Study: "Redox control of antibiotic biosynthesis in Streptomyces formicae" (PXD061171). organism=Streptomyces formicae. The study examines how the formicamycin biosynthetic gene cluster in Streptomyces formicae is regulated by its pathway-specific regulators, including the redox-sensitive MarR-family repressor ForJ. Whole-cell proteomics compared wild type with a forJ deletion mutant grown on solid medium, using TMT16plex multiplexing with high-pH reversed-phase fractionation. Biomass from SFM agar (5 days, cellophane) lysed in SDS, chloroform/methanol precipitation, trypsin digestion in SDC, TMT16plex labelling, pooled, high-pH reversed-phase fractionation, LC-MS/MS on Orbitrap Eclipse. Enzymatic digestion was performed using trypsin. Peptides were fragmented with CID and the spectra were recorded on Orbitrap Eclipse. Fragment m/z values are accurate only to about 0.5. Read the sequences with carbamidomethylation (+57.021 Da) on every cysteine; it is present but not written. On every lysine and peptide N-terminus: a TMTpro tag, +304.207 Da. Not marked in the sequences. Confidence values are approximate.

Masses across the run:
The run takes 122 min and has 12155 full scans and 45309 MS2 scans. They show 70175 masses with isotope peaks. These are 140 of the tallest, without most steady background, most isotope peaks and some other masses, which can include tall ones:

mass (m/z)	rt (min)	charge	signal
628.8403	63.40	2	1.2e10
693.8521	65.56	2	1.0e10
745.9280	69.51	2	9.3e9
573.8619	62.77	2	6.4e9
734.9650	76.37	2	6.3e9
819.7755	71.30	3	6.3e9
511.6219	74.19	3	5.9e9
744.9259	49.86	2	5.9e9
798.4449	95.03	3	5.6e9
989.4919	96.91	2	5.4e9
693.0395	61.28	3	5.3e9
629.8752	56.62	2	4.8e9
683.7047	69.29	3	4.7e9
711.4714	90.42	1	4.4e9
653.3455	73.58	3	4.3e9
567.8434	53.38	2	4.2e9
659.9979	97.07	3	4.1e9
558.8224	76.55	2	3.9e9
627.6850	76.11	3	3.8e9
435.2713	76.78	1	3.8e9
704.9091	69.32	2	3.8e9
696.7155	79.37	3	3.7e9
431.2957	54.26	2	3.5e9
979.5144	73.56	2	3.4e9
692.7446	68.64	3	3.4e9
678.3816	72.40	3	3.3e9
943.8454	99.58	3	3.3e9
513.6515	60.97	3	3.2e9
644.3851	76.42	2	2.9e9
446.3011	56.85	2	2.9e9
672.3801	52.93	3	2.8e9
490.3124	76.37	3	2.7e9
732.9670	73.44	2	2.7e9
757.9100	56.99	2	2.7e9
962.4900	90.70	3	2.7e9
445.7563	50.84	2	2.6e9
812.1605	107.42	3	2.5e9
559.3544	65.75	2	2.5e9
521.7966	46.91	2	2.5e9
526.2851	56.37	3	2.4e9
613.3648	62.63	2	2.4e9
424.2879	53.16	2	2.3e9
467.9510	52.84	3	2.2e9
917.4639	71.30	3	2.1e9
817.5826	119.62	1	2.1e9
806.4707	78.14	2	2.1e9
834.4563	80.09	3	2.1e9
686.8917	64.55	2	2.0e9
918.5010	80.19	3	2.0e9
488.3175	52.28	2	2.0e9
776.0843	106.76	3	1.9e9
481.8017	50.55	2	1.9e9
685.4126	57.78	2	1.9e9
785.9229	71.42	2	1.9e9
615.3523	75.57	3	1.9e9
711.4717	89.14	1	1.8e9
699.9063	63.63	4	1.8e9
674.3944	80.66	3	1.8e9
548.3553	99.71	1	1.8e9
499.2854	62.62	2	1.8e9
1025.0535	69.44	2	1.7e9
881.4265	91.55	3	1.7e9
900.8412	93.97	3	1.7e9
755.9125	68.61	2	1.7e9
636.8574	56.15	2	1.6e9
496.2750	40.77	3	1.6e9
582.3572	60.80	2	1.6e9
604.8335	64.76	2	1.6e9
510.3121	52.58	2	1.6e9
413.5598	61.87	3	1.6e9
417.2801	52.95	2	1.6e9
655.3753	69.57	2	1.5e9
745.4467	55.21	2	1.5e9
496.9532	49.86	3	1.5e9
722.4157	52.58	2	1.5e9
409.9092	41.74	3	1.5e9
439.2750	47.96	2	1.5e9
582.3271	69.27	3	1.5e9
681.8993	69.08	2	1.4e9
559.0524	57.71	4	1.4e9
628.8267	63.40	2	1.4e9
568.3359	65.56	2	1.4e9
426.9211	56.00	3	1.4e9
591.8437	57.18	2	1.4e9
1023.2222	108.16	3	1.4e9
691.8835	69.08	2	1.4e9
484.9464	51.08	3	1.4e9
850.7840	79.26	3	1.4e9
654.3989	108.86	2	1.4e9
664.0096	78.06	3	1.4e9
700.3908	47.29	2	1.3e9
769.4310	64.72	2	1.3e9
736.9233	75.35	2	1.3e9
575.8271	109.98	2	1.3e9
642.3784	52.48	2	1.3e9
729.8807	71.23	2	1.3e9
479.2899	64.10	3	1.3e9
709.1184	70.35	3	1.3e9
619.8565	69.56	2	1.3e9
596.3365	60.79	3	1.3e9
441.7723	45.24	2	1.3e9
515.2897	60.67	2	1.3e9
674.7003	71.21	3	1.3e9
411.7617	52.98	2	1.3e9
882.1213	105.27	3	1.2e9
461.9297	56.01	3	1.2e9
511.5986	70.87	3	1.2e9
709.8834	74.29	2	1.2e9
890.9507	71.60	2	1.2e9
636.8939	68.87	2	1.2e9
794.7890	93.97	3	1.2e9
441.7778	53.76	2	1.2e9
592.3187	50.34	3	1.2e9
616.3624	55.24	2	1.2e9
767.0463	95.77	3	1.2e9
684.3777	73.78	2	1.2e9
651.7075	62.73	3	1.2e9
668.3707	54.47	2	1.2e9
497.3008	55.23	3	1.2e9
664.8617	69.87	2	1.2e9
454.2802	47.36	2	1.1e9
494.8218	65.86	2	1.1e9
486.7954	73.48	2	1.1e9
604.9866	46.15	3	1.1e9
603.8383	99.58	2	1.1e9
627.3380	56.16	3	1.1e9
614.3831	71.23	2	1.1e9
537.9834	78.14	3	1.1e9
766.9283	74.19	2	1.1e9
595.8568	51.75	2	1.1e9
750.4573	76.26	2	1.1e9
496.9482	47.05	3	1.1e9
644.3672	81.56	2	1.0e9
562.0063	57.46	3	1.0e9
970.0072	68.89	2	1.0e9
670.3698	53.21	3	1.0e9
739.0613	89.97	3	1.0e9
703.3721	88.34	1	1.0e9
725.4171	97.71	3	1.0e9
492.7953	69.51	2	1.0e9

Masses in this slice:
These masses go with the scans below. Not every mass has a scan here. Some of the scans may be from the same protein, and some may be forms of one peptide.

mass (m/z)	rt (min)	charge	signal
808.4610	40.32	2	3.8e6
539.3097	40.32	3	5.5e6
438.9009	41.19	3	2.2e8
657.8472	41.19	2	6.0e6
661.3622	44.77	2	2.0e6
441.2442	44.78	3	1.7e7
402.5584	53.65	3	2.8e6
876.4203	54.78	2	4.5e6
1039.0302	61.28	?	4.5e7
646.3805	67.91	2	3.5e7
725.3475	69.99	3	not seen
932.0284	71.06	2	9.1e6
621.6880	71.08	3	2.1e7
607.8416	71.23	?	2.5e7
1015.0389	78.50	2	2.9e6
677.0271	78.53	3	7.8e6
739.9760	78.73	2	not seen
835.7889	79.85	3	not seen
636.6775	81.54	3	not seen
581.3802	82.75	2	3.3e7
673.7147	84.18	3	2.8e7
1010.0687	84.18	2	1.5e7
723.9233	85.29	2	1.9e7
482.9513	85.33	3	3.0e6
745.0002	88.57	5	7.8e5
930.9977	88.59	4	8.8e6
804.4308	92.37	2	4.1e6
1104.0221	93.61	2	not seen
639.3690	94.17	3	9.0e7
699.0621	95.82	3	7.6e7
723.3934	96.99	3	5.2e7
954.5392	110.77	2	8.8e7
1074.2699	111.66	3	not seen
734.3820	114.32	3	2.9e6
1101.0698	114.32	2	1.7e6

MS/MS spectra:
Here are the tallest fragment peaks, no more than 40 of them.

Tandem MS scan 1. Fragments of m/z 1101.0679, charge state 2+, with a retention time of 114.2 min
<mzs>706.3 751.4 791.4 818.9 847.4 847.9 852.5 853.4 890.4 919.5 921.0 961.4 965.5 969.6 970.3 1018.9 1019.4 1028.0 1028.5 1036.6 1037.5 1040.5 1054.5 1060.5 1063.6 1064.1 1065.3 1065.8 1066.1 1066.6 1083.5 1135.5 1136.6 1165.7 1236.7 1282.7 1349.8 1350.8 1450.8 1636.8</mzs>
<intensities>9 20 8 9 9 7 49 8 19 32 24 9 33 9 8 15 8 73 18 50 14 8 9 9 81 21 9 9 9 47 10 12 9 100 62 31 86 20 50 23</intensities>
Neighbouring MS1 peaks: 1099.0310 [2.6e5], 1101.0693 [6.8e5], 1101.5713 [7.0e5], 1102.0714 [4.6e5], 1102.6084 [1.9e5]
Interpretation: ASLEDVFVALTGEGFDVAG, highly likely
From: Methionine ABC transporter ATP-binding protein (KY5_4730, A0A291QDV1)
Labelled peaks: 1165.7 -> b(8), 1349.8 -> b(10), 1236.7 -> b(9), 1036.6 -> y(11), 1450.8 -> b(11), 852.5 -> y(9), 1066.6 -> b(7), 965.5 -> y(10), 919.5 -> b(6), 1282.7 -> y(13), 1636.8 -> b(13), 751.4 -> y(8), 1350.8 -> b(10) 13C, 1037.5 -> y(11) 13C, 1135.5 -> y(12), 1136.6 -> y(12) 13C, 853.4 -> y(9) 13C, 1019.4 -> y(11)-NH3

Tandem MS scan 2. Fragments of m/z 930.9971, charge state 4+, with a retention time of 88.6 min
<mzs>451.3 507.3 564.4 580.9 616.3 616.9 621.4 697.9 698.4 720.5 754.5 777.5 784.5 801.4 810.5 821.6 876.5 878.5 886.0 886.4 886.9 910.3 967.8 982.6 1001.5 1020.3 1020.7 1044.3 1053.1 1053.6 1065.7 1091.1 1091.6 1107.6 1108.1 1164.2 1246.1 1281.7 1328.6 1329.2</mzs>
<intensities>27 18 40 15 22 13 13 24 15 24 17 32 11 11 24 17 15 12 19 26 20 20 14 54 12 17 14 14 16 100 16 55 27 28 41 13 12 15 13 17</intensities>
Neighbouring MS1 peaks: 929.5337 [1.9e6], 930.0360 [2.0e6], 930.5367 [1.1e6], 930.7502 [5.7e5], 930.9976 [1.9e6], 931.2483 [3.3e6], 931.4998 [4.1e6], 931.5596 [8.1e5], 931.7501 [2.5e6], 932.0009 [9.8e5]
Interpretation: LDEDVHFAYIGNDGDKGSNPFTGVLK, almost certain
From: Ferric hydroxamate ABC transporter, periplasmic substrate binding protein FhuD (KY5_0692c, A0A291Q1U5)
Labelled peaks: 1053.6 -> b(24)^3, 1091.1 -> b(25)^3, 982.6 -> y(22)^3, 1108.1 -> y(16)^2, 564.4 -> y(2), 777.5 -> b(4), 451.3 -> y(1), 886.4 -> b(19)^3, 720.5 -> y(4), 697.9 -> b(9)^2, 616.3 -> b(8)^2, 507.3 -> b(6)^2, 754.5 -> b(10)^2, 821.6 -> y(5), 1065.7 -> y(7), 580.9 -> b(7)^2, 876.5 -> b(5), 967.8 -> b(21)^3, 1328.6 -> b(19)^2, 1164.2 -> y(17)^2, 1246.1 -> y(18)^2, 878.5 -> y(11)^2

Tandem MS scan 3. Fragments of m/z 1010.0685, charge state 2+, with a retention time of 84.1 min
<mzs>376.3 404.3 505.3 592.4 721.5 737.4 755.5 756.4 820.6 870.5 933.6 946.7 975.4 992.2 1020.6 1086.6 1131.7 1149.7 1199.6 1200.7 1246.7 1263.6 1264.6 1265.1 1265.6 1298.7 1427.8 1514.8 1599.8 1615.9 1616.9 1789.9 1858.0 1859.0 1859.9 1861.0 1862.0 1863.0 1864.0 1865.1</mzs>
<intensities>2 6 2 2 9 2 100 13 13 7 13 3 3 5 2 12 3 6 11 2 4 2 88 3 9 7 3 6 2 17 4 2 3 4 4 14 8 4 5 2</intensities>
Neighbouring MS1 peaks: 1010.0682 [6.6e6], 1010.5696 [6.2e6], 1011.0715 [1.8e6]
Interpretation: VTSEVLSEDPSLALVR, almost certain
From: Universal stress protein family (KY5_7544c, A0A291QLY5)
Labelled peaks: 755.5 -> y(7), 1264.6 -> b(9), 1615.9 -> y(15), 756.4 -> y(7) 13C, 933.6 -> b(6), 820.6 -> b(5), 1086.6 -> y(10), 1199.6 -> y(11), 721.5 -> b(4), 1298.7 -> y(12), 870.5 -> y(8), 1514.8 -> y(14), 1149.7 -> b(8), 404.3 -> b(1), 1246.7 -> b(9)-H2O, 1616.9 -> y(15) 13C, 1131.7 -> b(8)-H2O, 1427.8 -> y(13), 737.4 -> y(7)-H2O, 1020.6 -> b(7), 505.3 -> b(2), 376.3 -> a(1), 1200.7 -> y(11) 13C, 592.4 -> b(3)

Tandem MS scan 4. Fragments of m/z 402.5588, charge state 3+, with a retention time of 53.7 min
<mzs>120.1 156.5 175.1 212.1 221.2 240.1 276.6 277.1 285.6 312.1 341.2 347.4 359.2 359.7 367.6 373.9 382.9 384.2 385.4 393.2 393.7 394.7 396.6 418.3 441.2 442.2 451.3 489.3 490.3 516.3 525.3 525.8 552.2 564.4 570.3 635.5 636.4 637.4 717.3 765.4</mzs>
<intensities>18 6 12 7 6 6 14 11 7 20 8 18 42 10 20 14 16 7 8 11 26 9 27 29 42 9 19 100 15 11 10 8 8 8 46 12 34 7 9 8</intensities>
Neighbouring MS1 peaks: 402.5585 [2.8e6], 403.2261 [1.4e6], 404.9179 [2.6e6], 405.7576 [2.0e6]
Interpretation: LAFEEHR, almost certain
From: N-acetyl-L,L-diaminopimelate deacetylase (KY5_6080, A0A291QHR9)
Labelled peaks: 489.3 -> b(2), 570.3 -> y(4), 441.2 -> y(3), 359.2 -> y(5)^2, 636.4 -> b(3), 418.3 -> b(1), 396.6 -> parent-H2O^3, 312.1 -> y(2), 120.1 -> F immonium, 490.3 -> b(2) 13C, 276.6 -> y(4)-H2O^2, 175.1 -> y(1), 516.3 -> b(6)^2, 442.2 -> y(3) 13C, 717.3 -> y(5), 552.2 -> y(4)-H2O, 765.4 -> b(4), 637.4 -> b(3) 13C, 285.6 -> y(4)^2, 240.1 -> y(5)^3, 156.5 -> y(2)^2, 221.2 -> y(3)^2

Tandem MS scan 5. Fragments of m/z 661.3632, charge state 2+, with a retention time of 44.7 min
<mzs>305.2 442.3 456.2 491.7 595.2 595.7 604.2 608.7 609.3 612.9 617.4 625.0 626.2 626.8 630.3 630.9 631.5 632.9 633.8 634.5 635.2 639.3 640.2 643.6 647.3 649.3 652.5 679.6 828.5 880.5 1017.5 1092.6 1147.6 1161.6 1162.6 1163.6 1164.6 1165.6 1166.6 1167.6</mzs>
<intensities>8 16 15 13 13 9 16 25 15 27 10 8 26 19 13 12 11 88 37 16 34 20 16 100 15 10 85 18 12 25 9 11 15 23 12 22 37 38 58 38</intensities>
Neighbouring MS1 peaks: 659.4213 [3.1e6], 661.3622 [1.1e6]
Interpretation: HSEAVTAFR, highly likely
From: Putative Arylesterase-related (KY5_8008c, A0A291QNB7)
Labelled peaks: 652.5 -> parent-H2O^2, 880.5 -> y(8), 442.3 -> b(1), 1147.6 -> b(8), 647.3 -> y(6)-NH3, 630.3 -> a(3), 828.5 -> b(5), 305.2 -> y(2)-NH3

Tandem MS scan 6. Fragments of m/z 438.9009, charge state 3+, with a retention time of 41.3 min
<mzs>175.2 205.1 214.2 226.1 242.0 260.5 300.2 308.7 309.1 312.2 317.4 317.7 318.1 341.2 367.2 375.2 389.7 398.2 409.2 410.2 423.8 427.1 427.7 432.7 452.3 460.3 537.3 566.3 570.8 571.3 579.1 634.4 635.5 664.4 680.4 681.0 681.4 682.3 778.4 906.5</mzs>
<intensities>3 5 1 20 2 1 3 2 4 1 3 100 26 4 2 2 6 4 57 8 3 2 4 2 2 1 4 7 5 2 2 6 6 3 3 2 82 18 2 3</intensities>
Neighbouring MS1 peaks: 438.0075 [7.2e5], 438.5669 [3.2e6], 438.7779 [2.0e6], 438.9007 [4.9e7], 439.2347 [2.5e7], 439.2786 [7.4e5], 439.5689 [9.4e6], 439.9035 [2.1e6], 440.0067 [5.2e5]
Interpretation: FNDPQPHR, almost certain
From: Streptogrisin-C (Serine protease C) (SGPC) (KY5_0717, A0A291Q2M1)
Labelled peaks: 317.7 -> y(5)^2, 681.4 -> b(3), 409.2 -> y(3), 682.3 -> b(3) 13C, 410.2 -> y(3) 13C, 566.3 -> b(2), 634.4 -> y(5), 389.7 -> b(4)^2, 570.8 -> b(7)^2, 205.1 -> y(3)^2, 537.3 -> y(4), 906.5 -> b(5), 175.2 -> y(1), 664.4 -> b(3)-NH3, 452.3 -> b(1), 778.4 -> b(4), 312.2 -> y(2)

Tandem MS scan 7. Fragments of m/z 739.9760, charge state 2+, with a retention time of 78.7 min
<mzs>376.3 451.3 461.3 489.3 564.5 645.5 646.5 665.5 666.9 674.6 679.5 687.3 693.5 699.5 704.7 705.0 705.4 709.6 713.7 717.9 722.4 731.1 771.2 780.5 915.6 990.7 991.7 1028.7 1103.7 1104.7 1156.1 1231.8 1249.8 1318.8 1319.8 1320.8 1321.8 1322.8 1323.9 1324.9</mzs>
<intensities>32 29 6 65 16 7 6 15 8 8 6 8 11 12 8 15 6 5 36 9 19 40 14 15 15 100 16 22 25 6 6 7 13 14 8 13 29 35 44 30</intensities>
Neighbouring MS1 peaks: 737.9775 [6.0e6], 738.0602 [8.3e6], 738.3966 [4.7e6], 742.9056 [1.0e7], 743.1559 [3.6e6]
Interpretation: ALPLSEIK, almost certain
From: Putative Arylesterase-related (KY5_8008c, A0A291QNB7)
Labelled peaks: 990.7 -> y(6), 489.3 -> b(2), 731.1 -> parent-H2O^2, 376.3 -> b(1), 451.3 -> y(1), 1103.7 -> y(7), 1028.7 -> b(7), 991.7 -> y(6) 13C, 564.5 -> y(2), 915.6 -> b(6), 780.5 -> y(4), 699.5 -> b(4), 693.5 -> y(3), 461.3 -> a(2), 1104.7 -> y(7) 13C

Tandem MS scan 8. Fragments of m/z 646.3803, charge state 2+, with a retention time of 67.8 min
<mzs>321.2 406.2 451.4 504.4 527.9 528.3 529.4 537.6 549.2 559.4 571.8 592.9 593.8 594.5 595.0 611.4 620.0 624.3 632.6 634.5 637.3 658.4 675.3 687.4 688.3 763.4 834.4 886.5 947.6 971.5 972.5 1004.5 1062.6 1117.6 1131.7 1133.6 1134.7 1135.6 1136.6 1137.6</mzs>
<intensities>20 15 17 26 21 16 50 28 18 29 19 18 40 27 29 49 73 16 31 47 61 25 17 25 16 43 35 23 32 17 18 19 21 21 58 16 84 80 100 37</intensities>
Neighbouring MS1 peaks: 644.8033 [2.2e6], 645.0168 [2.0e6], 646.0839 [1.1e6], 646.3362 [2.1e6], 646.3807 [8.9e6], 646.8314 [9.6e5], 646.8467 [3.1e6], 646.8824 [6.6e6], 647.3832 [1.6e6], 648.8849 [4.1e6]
Interpretation: TVEEAIGLR, about even; else TLDEAAVLR, about even
More than one peptide fits the precursor and some of the fragments.
From: NADH dehydrogenase (KY5_3851c, A0A291QAY0), if the peptide is right
Labelled peaks (first sequence): 637.3 -> parent-H2O^2, 529.4 -> y(5), 634.5 -> b(3), 763.4 -> b(4), 834.4 -> b(5), 947.6 -> b(6), 658.4 -> y(6), 886.5 -> y(8), 1117.6 -> b(8), 1004.5 -> b(7), 406.2 -> b(1)

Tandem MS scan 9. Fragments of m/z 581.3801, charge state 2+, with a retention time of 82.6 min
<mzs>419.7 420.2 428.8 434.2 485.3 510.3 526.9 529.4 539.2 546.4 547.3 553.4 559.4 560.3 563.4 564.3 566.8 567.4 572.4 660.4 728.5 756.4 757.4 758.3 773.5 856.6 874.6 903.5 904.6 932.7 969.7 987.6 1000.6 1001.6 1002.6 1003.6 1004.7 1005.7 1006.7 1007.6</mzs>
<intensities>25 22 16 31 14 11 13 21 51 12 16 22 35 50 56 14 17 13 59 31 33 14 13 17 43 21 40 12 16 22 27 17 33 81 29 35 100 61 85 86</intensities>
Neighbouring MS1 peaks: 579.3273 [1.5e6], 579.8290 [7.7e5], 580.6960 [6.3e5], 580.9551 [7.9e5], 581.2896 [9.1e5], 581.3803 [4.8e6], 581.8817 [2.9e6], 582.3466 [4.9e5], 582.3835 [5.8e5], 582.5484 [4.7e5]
Interpretation: EILLTLR, almost certain
From: Ribosomal RNA small subunit methyltransferase D (KY5_5748, A0A291QGX7)
Labelled peaks: 572.4 -> parent-H2O^2, 773.5 -> b(4), 874.6 -> b(5), 728.5 -> y(6), 660.4 -> b(3), 434.2 -> b(1), 969.7 -> b(6)-H2O, 856.6 -> b(5)-H2O, 529.4 -> b(2)-H2O, 987.6 -> b(6), 547.3 -> b(2), 485.3 -> y(4)-NH3

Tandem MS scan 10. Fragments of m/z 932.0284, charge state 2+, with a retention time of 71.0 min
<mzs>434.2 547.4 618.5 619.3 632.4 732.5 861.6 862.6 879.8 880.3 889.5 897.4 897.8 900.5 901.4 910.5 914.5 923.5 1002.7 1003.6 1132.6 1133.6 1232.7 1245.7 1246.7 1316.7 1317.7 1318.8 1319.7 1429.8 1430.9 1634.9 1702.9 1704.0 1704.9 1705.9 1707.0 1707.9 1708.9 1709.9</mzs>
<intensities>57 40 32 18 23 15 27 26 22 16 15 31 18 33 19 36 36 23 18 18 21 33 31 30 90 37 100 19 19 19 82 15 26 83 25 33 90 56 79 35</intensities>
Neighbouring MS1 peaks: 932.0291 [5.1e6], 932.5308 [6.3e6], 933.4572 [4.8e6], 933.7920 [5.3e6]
Interpretation: EIAGGETAVVTVGSIR, almost certain
From: N-acetyl-L,L-diaminopimelate deacetylase (KY5_6080, A0A291QHR9)
Labelled peaks: 434.2 -> b(1), 547.4 -> b(2), 1316.7 -> y(14), 618.5 -> b(3), 1245.7 -> y(13), 861.6 -> b(6), 632.4 -> y(6), 1132.6 -> b(9), 1429.8 -> y(15), 1002.7 -> y(10), 732.5 -> b(5)

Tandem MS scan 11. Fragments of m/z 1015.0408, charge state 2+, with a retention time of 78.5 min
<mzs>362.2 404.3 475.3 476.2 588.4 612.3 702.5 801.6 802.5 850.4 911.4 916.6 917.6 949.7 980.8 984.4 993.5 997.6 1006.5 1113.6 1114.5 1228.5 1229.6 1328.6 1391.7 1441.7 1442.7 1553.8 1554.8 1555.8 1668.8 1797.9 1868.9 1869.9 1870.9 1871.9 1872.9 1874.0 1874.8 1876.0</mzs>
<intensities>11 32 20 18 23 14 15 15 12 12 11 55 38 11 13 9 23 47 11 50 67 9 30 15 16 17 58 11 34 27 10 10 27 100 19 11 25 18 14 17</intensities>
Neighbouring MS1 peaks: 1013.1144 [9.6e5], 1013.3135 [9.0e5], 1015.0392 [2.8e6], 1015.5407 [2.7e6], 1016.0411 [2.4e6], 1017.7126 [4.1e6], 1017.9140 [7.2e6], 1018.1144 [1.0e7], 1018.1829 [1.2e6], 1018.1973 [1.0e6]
Interpretation: GLINVDTTSGQYPFGR, almost certain
From: Streptogrisin-C (Serine protease C) (SGPC) (KY5_0717, A0A291Q2M1)
Labelled peaks: 916.6 -> b(6), 1113.6 -> y(10), 917.6 -> b(6) 13C, 1554.8 -> y(14), 1555.8 -> y(14) 13C, 588.4 -> b(3), 475.3 -> b(2), 476.2 -> y(4), 1441.7 -> y(13), 702.5 -> b(4), 801.6 -> b(5), 362.2 -> b(1) or y(3)-NH3, 1553.8 -> b(12), 911.4 -> y(8), 1797.9 -> b(14), 1228.5 -> y(11)

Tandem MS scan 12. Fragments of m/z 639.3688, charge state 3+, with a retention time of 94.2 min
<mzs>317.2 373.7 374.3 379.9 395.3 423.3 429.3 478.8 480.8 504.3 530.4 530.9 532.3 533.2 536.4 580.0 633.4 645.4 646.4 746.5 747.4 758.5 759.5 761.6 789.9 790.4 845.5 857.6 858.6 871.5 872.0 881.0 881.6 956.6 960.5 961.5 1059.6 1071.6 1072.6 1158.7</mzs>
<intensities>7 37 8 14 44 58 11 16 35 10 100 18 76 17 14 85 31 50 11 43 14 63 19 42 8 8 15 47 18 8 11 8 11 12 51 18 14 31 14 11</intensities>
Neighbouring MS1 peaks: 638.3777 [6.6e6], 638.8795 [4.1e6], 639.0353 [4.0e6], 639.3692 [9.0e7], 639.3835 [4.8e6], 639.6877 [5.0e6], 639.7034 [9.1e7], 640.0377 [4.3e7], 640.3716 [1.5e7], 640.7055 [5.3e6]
Interpretation: AQELVDVVLLHGYR, almost certain
From: Transcriptional regulator, TetR family (KY5_6526c, A0A291QJ81)
Labelled peaks: 530.4 -> b(7)^2, 580.0 -> b(8)^2, 532.3 -> y(4), 758.5 -> y(6), 960.5 -> b(6), 645.4 -> y(5), 857.6 -> y(7), 395.3 -> y(3), 746.5 -> b(4), 761.6 -> b(11)^2, 1071.6 -> y(9), 633.4 -> b(3), 759.5 -> y(6) 13C, 858.6 -> y(7) 13C, 961.5 -> b(6) 13C, 533.2 -> y(4) 13C, 478.8 -> y(8)^2, 845.5 -> b(5), 747.4 -> b(4) 13C, 1059.6 -> b(7), 379.9 -> y(6)^2, 536.4 -> y(9)^2, 1072.6 -> y(9) 13C, 956.6 -> y(8), 429.3 -> y(7)^2, 646.4 -> y(5) 13C, 1158.7 -> b(8), 872.0 -> b(13)^2, 504.3 -> b(2), 789.9 -> b(12)^2, 317.2 -> b(3)^2

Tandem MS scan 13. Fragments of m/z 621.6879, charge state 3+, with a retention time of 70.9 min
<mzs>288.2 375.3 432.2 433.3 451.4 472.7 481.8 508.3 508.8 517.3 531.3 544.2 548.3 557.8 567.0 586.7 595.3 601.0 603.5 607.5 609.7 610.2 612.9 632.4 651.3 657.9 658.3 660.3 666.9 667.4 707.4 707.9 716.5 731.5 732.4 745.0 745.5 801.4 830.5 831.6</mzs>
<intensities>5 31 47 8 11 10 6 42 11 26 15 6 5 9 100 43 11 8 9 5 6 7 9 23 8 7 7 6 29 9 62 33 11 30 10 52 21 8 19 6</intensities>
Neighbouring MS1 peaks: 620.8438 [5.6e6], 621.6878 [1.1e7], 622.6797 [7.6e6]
Interpretation: EIAGGETAVVTVGSIR, almost certain
From: N-acetyl-L,L-diaminopimelate deacetylase (KY5_6080, A0A291QHR9)
Labelled peaks: 567.0 -> b(9)^2, 707.4 -> b(12)-H2O^2, 745.0 -> b(13)^2, 432.2 -> y(4), 508.3 -> b(8)-H2O^2, 375.3 -> y(3), 731.5 -> y(7), 666.9 -> b(11)^2, 517.3 -> b(8)^2, 632.4 -> y(6), 830.5 -> y(8), 531.3 -> y(5), 716.5 -> b(12)^2, 451.4 -> y(9)^2, 595.3 -> y(12)^2, 433.3 -> y(4) 13C, 657.9 -> b(11)-H2O^2, 831.6 -> y(8) 13C, 607.5 -> b(10)-H2O^2, 288.2 -> y(2)

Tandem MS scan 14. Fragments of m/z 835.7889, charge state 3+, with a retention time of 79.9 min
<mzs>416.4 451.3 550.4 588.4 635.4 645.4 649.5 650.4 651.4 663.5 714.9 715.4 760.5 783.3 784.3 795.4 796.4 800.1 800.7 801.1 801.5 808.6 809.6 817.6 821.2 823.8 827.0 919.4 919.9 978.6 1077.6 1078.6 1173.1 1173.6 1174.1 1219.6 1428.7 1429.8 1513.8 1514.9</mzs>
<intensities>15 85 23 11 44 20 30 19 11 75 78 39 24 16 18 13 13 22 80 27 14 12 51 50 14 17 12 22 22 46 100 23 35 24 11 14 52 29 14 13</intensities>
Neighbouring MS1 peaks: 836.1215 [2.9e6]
Interpretation: DSGAPVFVPIDTEIDGHK, highly likely
From: Streptogrisin-C (Serine protease C) (SGPC) (KY5_0717, A0A291Q2M1)
Labelled peaks: 1077.6 -> b(8), 451.3 -> y(1), 714.9 -> y(10)^2, 1428.7 -> y(10), 978.6 -> b(7), 635.4 -> b(4), 1429.8 -> y(10) 13C, 760.5 -> y(4), 1078.6 -> b(8) 13C, 645.4 -> y(3), 416.4 -> b(6)^2, 588.4 -> y(2)

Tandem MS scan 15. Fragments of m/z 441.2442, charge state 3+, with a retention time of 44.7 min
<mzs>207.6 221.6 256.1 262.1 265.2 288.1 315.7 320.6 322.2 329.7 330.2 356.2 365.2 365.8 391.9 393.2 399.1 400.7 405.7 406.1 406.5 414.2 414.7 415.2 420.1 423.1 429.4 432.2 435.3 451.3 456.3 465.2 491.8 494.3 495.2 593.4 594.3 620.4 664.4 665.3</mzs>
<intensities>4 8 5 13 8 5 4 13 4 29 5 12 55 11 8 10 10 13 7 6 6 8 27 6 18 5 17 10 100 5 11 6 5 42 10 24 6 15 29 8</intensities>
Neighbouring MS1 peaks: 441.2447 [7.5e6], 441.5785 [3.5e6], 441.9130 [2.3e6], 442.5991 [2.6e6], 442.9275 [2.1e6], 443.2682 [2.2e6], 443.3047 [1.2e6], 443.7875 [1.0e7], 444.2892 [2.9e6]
Interpretation: HSEAVTAFR, almost certain
From: Putative Arylesterase-related (KY5_8008c, A0A291QNB7)
Labelled peaks: 435.3 -> parent-H2O^3, 365.2 -> b(4)^2, 494.3 -> y(4), 329.7 -> b(3)^2, 664.4 -> y(6), 414.7 -> b(5)^2, 593.4 -> y(5), 356.2 -> b(4)-H2O^2, 456.3 -> b(6)-H2O^2, 393.2 -> y(3), 495.2 -> y(4) 13C, 665.3 -> y(6) 13C, 221.6 -> b(1)^2, 414.2 -> a(1), 265.2 -> b(2)^2, 594.3 -> y(5) 13C, 465.2 -> b(6)^2, 322.2 -> y(2)

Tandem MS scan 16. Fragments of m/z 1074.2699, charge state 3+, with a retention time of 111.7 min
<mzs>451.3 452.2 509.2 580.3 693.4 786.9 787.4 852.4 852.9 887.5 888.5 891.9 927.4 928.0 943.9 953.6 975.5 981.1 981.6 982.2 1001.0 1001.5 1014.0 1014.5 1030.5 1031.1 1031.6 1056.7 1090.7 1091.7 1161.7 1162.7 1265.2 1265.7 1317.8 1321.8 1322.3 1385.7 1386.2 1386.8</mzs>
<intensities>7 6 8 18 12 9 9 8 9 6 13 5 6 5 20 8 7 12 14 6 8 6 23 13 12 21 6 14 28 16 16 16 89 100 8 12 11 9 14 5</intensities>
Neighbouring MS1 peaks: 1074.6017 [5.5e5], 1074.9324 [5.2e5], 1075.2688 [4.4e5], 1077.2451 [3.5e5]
Interpretation: VVGTEWN(+0.98)AVESLISLGVAPTGVADVK, more likely than not
From: Ferric hydroxamate ABC transporter, periplasmic substrate binding protein FhuD (KY5_0692c, A0A291Q1U5), if the peptide is right
Labelled peaks: 1090.7 -> y(8), 1162.7 -> b(8), 1161.7 -> y(9), 1386.2 -> b(25)^2, 1056.7 -> y(19)-H2O^2, 1030.5 -> b(17)^2 or y(18)^2, 981.1 -> b(16)^2 or y(17)^2, 1322.3 -> y(23)-H2O^2, 852.9 -> b(13)^2, 1317.8 -> y(11), 975.5 -> y(7)-H2O, 451.3 -> y(1)

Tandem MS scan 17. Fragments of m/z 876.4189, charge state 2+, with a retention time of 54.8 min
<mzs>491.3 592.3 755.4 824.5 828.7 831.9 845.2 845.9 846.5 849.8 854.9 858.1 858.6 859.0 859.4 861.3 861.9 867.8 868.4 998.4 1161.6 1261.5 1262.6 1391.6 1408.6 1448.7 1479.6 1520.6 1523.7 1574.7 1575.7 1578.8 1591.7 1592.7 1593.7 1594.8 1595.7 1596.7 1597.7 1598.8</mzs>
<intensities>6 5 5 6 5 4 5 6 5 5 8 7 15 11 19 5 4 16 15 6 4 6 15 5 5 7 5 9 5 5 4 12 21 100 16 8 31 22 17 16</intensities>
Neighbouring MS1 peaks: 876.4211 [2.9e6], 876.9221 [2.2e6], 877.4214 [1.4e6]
Interpretation: GETYNCSSGFAVR, about even
From: Streptogrisin-C (Serine protease C) (SGPC) (KY5_0717, A0A291Q2M1), if the peptide is right
Labelled peaks: 868.4 -> parent-NH3^2, 1261.5 -> y(11), 491.3 -> b(2), 592.3 -> b(3), 755.4 -> b(4)

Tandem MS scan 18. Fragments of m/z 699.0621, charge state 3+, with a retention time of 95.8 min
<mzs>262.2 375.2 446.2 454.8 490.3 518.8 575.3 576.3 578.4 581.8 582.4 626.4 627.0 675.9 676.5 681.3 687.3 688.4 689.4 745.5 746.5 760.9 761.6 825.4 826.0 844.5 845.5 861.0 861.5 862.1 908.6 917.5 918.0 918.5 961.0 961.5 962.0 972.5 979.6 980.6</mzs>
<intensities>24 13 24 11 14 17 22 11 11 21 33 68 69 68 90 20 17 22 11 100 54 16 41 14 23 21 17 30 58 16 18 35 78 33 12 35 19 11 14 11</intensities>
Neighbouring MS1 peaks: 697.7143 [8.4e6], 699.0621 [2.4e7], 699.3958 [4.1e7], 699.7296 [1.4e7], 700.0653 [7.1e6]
Interpretation: VLDLYAGSGAVGLEALSR, almost certain
From: Ribosomal RNA small subunit methyltransferase D (KY5_5748, A0A291QGX7)
Labelled peaks: 745.5 -> y(7) or b(4), 918.0 -> b(16)^2, 626.4 -> b(10)^2, 675.9 -> y(14)^2 or b(11)^2, 861.0 -> b(15)^2, 446.2 -> y(4), 262.2 -> y(2), 688.4 -> y(6), 575.3 -> y(5), 844.5 -> y(8), 581.8 -> b(9)-H2O^2, 908.6 -> b(5), 760.9 -> b(13)^2, 979.6 -> b(6), 490.3 -> b(6)^2, 825.4 -> b(14)^2, 375.2 -> y(3), 961.0 -> b(17)^2, 972.5 -> y(10), 980.6 -> b(6) 13C, 576.3 -> y(5) 13C, 454.8 -> b(5)^2, 689.4 -> y(6) 13C

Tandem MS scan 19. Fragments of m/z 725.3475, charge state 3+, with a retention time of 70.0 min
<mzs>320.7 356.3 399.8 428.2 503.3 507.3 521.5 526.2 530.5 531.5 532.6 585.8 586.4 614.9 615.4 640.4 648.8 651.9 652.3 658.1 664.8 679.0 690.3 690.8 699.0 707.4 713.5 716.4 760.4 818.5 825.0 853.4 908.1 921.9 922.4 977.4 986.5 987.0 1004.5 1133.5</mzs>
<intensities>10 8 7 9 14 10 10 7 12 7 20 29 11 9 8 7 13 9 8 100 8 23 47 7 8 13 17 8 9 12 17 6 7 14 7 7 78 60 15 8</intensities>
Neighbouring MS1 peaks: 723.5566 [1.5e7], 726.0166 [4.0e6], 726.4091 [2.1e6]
Interpretation: VVHASGWEWYEGHEPS, almost certain
From: Universal stress protein family (KY5_7544c, A0A291QLY5)
Labelled peaks: 658.1 -> b(14)^3, 986.5 -> b(14)^2, 585.8 -> b(8)^2, 679.0 -> b(9)^2, 825.0 -> b(11)^2, 1004.5 -> y(8), 921.9 -> b(13)^2, 503.3 -> b(2), 818.5 -> y(7), 320.7 -> b(3)^2, 521.5 -> b(7)^2, 760.4 -> b(10)^2, 428.2 -> b(6)^2, 356.3 -> b(4)^2, 1133.5 -> y(9), 977.4 -> b(14)-H2O^2, 526.2 -> y(5), 399.8 -> b(5)^2, 640.4 -> b(3), 853.4 -> b(12)^2

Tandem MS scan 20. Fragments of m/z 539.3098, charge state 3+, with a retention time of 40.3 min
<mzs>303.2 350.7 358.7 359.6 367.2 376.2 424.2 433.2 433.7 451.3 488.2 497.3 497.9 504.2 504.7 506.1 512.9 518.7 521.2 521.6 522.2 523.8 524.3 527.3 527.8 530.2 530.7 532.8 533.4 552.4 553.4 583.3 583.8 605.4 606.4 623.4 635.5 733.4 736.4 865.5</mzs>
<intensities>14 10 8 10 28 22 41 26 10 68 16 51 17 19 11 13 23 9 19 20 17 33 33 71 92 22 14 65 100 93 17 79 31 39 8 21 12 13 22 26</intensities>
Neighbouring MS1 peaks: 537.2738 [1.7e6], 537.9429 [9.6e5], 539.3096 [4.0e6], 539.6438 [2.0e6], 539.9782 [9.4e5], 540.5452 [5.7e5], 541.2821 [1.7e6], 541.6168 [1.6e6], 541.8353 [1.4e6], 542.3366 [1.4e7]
Interpretation: ATGTTEQATK, almost certain
From: Ferric hydroxamate ABC transporter, periplasmic substrate binding protein FhuD (KY5_0692c, A0A291Q1U5)
Labelled peaks: 552.4 -> y(2), 583.3 -> b(9)^2, 451.3 -> y(1), 532.8 -> b(8)^2, 497.3 -> b(7)^2, 424.2 -> b(6)-H2O^2, 523.8 -> b(8)-H2O^2, 433.2 -> b(6)^2 or y(1)-H2O, 865.5 -> b(6), 736.4 -> b(5), 376.2 -> b(1), 623.4 -> y(3), 553.4 -> y(2) 13C, 488.2 -> b(7)-H2O^2, 733.4 -> y(4)-H2O, 635.5 -> b(4)

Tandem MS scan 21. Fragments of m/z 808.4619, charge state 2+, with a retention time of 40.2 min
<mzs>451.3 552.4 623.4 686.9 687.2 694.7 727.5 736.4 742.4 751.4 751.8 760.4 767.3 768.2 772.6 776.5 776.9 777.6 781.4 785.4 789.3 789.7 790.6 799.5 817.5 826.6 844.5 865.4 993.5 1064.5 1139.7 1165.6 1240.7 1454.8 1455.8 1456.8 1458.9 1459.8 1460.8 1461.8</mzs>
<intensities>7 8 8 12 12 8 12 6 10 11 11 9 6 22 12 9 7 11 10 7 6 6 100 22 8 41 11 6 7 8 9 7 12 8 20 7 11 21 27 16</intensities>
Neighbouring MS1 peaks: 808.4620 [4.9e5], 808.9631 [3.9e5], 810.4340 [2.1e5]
Same neutral mass as scan 20, at another charge and at about the same time. Recurring here: scan 20's b(5), b(6), y(1), y(2) and y(3).
Interpretation: ATGTTEQATK, almost certain
From: Ferric hydroxamate ABC transporter, periplasmic substrate binding protein FhuD (KY5_0692c, A0A291Q1U5)
Labelled peaks: 799.5 -> parent-H2O^2, 1240.7 -> y(9), 751.4 -> y(4), 1139.7 -> y(8), 1064.5 -> b(8), 552.4 -> y(2), 623.4 -> y(3), 1165.6 -> b(9), 993.5 -> b(7), 451.3 -> y(1), 865.4 -> b(6), 736.4 -> b(5)

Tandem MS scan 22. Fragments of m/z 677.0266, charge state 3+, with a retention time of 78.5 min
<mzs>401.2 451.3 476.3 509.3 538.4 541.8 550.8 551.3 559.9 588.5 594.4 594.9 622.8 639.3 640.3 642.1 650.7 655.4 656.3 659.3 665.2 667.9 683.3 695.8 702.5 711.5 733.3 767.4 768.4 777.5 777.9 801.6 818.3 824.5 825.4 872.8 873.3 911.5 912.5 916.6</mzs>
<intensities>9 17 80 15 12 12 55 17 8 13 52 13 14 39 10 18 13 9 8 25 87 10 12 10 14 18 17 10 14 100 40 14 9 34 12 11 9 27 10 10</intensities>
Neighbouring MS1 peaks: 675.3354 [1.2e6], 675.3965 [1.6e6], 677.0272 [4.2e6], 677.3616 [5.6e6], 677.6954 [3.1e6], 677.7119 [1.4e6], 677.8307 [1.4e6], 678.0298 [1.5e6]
Same neutral mass as scan 11, at another charge and at about the same time. Recurring here: scan 11's b(3), b(4), b(5), b(6), y(4) and y(8).
Interpretation: GLINVDTTSGQYPFGR, almost certain
From: Streptogrisin-C (Serine protease C) (SGPC) (KY5_0717, A0A291Q2M1)
Labelled peaks: 777.5 -> b(12)^2, 476.3 -> y(4), 550.8 -> b(8)-H2O^2, 594.4 -> b(9)-H2O^2, 639.3 -> y(5), 824.5 -> y(7), 911.5 -> y(8), 801.6 -> b(5), 702.5 -> b(4), 588.5 -> b(3), 825.4 -> y(7) 13C, 767.4 -> y(6), 640.3 -> y(5) 13C, 695.8 -> b(11)^2, 916.6 -> b(6), 912.5 -> y(8) 13C, 559.9 -> b(8)^2

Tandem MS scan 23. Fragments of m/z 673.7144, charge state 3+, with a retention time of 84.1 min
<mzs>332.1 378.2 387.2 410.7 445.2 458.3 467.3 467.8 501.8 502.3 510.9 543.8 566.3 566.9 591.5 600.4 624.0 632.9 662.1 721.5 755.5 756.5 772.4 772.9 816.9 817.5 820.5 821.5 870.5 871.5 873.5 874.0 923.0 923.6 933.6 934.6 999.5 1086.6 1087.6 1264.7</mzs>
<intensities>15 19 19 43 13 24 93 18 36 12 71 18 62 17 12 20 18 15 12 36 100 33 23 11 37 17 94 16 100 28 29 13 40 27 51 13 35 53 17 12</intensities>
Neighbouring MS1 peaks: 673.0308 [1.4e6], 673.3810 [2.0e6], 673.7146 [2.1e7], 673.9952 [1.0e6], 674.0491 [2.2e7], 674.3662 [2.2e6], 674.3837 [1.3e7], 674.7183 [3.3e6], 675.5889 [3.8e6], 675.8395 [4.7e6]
Same neutral mass as scan 3, at another charge and at about the same time. The peaks in common include scan 3's b(4), b(5), b(6), b(9), y(7), y(8) and y(10).
Interpretation: VTSEVLSEDPSLALVR, almost certain
From: Universal stress protein family (KY5_7544c, A0A291QLY5)
Labelled peaks: 755.5 -> y(7), 870.5 -> y(8), 820.5 -> b(5), 467.3 -> b(6)^2, 510.9 -> b(7)^2, 566.3 -> b(8)-H2O^2, 1086.6 -> y(10), 933.6 -> b(6), 923.0 -> b(15)^2, 816.9 -> b(13)^2, 721.5 -> b(4), 999.5 -> y(9), 756.5 -> y(7) 13C, 873.5 -> b(14)^2, 871.5 -> y(8) 13C, 458.3 -> y(4), 772.4 -> b(12)-H2O^2, 600.4 -> y(11)^2, 387.2 -> y(3), 378.2 -> y(7)^2, 624.0 -> b(9)-H2O^2, 543.8 -> y(10)^2, 1087.6 -> y(10) 13C, 821.5 -> b(5) 13C, 632.9 -> b(9)^2, 934.6 -> b(6) 13C, 1264.7 -> b(9), 591.5 -> y(11)-H2O^2

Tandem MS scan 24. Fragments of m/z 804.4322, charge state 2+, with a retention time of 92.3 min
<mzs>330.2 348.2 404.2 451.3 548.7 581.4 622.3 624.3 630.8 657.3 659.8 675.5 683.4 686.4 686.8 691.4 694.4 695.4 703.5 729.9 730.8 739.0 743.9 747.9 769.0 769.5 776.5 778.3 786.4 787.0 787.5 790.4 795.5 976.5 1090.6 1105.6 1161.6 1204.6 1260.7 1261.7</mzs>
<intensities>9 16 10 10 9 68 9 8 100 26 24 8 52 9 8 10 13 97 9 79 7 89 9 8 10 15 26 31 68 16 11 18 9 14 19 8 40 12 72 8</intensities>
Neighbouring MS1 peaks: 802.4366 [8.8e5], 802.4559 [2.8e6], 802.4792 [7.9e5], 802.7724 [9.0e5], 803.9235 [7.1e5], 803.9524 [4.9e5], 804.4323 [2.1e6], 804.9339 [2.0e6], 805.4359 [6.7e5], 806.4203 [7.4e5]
Interpretation: VVGTEWNAVESL, almost certain
From: Ferric hydroxamate ABC transporter, periplasmic substrate binding protein FhuD (KY5_0692c, A0A291Q1U5)
Labelled peaks: 1260.7 -> b(9), 1161.6 -> b(8), 1090.6 -> b(7), 790.4 -> b(5), 348.2 -> y(3), 976.5 -> b(6), 1204.6 -> y(11), 404.2 -> b(1), 330.2 -> y(3)-H2O, 795.5 -> parent-H2O^2, 1105.6 -> y(10), 1261.7 -> b(9) 13C

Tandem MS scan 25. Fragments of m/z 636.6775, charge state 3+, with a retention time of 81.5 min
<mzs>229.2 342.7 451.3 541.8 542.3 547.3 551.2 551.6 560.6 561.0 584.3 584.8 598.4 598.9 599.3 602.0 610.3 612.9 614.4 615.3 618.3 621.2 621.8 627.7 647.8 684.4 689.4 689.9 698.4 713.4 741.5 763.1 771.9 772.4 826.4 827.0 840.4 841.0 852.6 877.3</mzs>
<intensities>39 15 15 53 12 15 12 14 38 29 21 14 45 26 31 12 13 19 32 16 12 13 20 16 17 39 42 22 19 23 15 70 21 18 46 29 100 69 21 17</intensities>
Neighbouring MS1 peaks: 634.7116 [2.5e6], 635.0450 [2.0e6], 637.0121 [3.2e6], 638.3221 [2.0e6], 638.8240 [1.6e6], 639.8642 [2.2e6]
Interpretation: IEHGPEDLVTFHPI, almost certain
From: Streptogrisin-C (Serine protease C) (SGPC) (KY5_0717, A0A291Q2M1)
Labelled peaks: 840.4 -> b(12)^2, 763.1 -> b(11)-H2O^2, 541.8 -> b(7)^2, 826.4 -> y(7), 598.4 -> b(8)^2, 689.4 -> b(10)-H2O^2, 229.2 -> y(2), 684.4 -> b(3), 560.6 -> b(12)^3, 614.4 -> y(5), 713.4 -> y(6), 584.3 -> y(10)^2, 771.9 -> b(11)^2, 698.4 -> b(10)^2, 612.9 -> y(11)^2, 647.8 -> b(9)^2, 615.3 -> y(5) 13C, 741.5 -> b(4), 547.3 -> b(2), 342.7 -> b(3)^2

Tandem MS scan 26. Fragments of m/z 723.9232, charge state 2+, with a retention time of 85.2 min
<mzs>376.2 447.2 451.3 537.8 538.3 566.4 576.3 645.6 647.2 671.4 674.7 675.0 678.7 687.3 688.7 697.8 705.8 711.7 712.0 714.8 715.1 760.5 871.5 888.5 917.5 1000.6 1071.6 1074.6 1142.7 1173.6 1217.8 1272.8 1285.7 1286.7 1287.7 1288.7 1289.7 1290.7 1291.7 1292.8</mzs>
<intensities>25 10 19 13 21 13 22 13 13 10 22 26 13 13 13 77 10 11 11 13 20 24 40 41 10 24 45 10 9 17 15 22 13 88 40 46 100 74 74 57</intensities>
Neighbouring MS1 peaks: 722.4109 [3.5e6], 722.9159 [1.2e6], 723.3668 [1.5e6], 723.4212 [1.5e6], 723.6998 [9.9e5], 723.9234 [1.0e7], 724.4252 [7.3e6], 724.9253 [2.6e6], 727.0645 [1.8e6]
Interpretation: AAEALQWVVR, almost certain
From: Cell division protein FtsK (KY5_5878, A0A291QHA4)
Labelled peaks: 1071.6 -> y(9), 888.5 -> b(6), 871.5 -> y(7), 376.2 -> b(1), 1000.6 -> y(8), 760.5 -> b(5), 1272.8 -> b(9), 576.3 -> b(3), 715.1 -> parent-H2O^2, 1173.6 -> b(8), 687.3 -> y(5), 1074.6 -> b(7), 447.2 -> b(2)

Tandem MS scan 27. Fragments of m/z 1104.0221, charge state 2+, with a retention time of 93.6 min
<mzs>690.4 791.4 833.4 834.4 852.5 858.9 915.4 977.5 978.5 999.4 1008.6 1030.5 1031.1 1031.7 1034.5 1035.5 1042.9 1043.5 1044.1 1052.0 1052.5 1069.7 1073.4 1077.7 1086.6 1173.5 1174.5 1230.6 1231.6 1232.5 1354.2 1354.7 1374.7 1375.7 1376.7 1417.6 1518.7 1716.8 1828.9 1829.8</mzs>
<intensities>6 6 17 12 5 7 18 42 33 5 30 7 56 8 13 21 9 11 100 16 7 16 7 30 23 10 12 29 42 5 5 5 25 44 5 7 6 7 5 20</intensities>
Interpretation: unknown

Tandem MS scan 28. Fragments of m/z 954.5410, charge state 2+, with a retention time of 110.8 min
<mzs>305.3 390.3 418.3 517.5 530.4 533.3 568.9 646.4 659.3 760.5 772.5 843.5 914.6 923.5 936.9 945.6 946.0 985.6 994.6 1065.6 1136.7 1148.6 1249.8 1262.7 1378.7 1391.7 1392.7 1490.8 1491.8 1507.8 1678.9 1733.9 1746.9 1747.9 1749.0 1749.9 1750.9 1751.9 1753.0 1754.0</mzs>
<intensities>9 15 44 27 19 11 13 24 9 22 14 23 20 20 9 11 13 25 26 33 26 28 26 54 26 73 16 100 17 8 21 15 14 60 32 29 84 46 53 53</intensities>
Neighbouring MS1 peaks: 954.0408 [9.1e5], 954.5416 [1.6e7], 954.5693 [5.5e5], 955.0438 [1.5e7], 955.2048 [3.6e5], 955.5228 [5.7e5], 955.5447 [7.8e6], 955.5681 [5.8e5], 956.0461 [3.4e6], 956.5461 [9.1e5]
Interpretation: LVENYAAALEEILR, almost certain
From: Large ribosomal subunit protein uL1 (rplA, A0A291QDL4)
Labelled peaks: 1490.8 -> y(13), 1391.7 -> y(12), 1262.7 -> y(11), 418.3 -> b(1), 1065.6 -> b(7), 1148.6 -> y(10), 517.5 -> b(2), 1249.8 -> b(9), 994.6 -> b(6), 1378.7 -> b(10), 1136.7 -> b(8), 985.6 -> y(9), 646.4 -> b(3), 843.5 -> y(7), 760.5 -> b(4), 923.5 -> b(5), 914.6 -> y(8), 530.4 -> y(4), 1491.8 -> y(13) 13C, 1392.7 -> y(12) 13C, 1733.9 -> b(13), 390.3 -> a(1), 772.5 -> y(6), 945.6 -> parent-H2O^2, 659.3 -> y(5), 1507.8 -> b(11)

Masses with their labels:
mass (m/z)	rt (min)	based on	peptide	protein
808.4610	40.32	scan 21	ATGTTEQATK	Ferric hydroxamate ABC transporter, periplasmic substrate binding protein FhuD (A0A291Q1U5)
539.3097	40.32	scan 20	ATGTTEQATK	Ferric hydroxamate ABC transporter, periplasmic substrate binding protein FhuD (A0A291Q1U5)
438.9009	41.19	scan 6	FNDPQPHR	Streptogrisin-C (Serine protease C) (SGPC) (A0A291Q2M1)
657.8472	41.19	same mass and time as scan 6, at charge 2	FNDPQPHR	Streptogrisin-C (Serine protease C) (SGPC) (A0A291Q2M1)
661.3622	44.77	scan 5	HSEAVTAFR	Putative Arylesterase-related (A0A291QNB7)
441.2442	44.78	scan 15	HSEAVTAFR	Putative Arylesterase-related (A0A291QNB7)
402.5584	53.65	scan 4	LAFEEHR	N-acetyl-L,L-diaminopimelate deacetylase (A0A291QHR9)
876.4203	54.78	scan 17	GETYNCSSGFAVR (uncertain)	Streptogrisin-C (Serine protease C) (SGPC) (A0A291Q2M1), if the peptide is right
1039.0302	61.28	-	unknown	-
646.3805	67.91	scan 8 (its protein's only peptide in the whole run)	TVEEAIGLR (uncertain)	NADH dehydrogenase (A0A291QAY0), if the peptide is right (rests on one peptide)
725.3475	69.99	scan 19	VVHASGWEWYEGHEPS	Universal stress protein family (A0A291QLY5)
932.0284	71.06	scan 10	EIAGGETAVVTVGSIR	N-acetyl-L,L-diaminopimelate deacetylase (A0A291QHR9)
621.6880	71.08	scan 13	EIAGGETAVVTVGSIR	N-acetyl-L,L-diaminopimelate deacetylase (A0A291QHR9)
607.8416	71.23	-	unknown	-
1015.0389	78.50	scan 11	GLINVDTTSGQYPFGR	Streptogrisin-C (Serine protease C) (SGPC) (A0A291Q2M1)
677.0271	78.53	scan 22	GLINVDTTSGQYPFGR	Streptogrisin-C (Serine protease C) (SGPC) (A0A291Q2M1)
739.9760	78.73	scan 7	ALPLSEIK	Putative Arylesterase-related (A0A291QNB7)
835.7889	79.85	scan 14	DSGAPVFVPIDTEIDGHK	Streptogrisin-C (Serine protease C) (SGPC) (A0A291Q2M1)
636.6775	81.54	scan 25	IEHGPEDLVTFHPI	Streptogrisin-C (Serine protease C) (SGPC) (A0A291Q2M1)
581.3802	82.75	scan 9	EILLTLR	Ribosomal RNA small subunit methyltransferase D (A0A291QGX7)
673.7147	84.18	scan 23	VTSEVLSEDPSLALVR	Universal stress protein family (A0A291QLY5)
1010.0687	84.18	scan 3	VTSEVLSEDPSLALVR	Universal stress protein family (A0A291QLY5)
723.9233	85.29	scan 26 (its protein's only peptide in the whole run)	AAEALQWVVR	Cell division protein FtsK (A0A291QHA4) (rests on one peptide)
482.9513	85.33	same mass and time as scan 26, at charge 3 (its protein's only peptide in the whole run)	AAEALQWVVR	Cell division protein FtsK (A0A291QHA4) (rests on one peptide)
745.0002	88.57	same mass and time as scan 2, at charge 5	LDEDVHFAYIGNDGDKGSNPFTGVLK	Ferric hydroxamate ABC transporter, periplasmic substrate binding protein FhuD (A0A291Q1U5)
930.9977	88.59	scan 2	LDEDVHFAYIGNDGDKGSNPFTGVLK	Ferric hydroxamate ABC transporter, periplasmic substrate binding protein FhuD (A0A291Q1U5)
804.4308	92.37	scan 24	VVGTEWNAVESL	Ferric hydroxamate ABC transporter, periplasmic substrate binding protein FhuD (A0A291Q1U5)
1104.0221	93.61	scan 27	unknown	-
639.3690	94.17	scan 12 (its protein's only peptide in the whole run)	AQELVDVVLLHGYR	Transcriptional regulator, TetR family (A0A291QJ81) (rests on one peptide)
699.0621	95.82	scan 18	VLDLYAGSGAVGLEALSR	Ribosomal RNA small subunit methyltransferase D (A0A291QGX7)
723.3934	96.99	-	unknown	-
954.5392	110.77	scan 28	LVENYAAALEEILR	rplA
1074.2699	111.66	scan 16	VVGTEWN(+0.98)AVESLISLGVAPTGVADVK (uncertain)	Ferric hydroxamate ABC transporter, periplasmic substrate binding protein FhuD (A0A291Q1U5), if the peptide is right
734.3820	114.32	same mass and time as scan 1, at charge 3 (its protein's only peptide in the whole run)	ASLEDVFVALTGEGFDVAG	Methionine ABC transporter ATP-binding protein (A0A291QDV1) (rests on one peptide)
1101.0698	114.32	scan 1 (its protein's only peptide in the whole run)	ASLEDVFVALTGEGFDVAG	Methionine ABC transporter ATP-binding protein (A0A291QDV1) (rests on one peptide)

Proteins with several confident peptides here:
- Scans 2, 20, 21 and 24: 3 peptides of Ferric hydroxamate ABC transporter, periplasmic substrate binding protein FhuD (KY5_0692c, A0A291Q1U5). These scans cover residues 59-70, 166-175 and 258-283 of its 328 residues. Scan 16 may belong here too.
- Scans 3, 19 and 23: 2 peptides of Universal stress protein family (KY5_7544c, A0A291QLY5). These scans cover residues 35-50 and 82-97 of its 287 residues.
- Scans 4, 10 and 13: 2 peptides of N-acetyl-L,L-diaminopimelate deacetylase (KY5_6080, A0A291QHR9). These scans cover residues 34-40 and 231-246 of its 418 residues.
- Scans 5, 7 and 15: 2 peptides of Putative Arylesterase-related (KY5_8008c, A0A291QNB7). These scans cover residues 122-129 and 233-241 of its 278 residues.
- Scans 6, 11, 14, 22 and 25: 4 peptides of Streptogrisin-C (Serine protease C) (SGPC) (KY5_0717, A0A291Q2M1). These scans cover residues 31-38, 79-94, 202-219 and 236-249 of its 284 residues. Scan 17 may belong here too.
- Scans 9 and 18: 2 peptides of Ribosomal RNA small subunit methyltransferase D (KY5_5748, A0A291QGX7). These scans cover residues 49-66 and 134-140 of its 197 residues.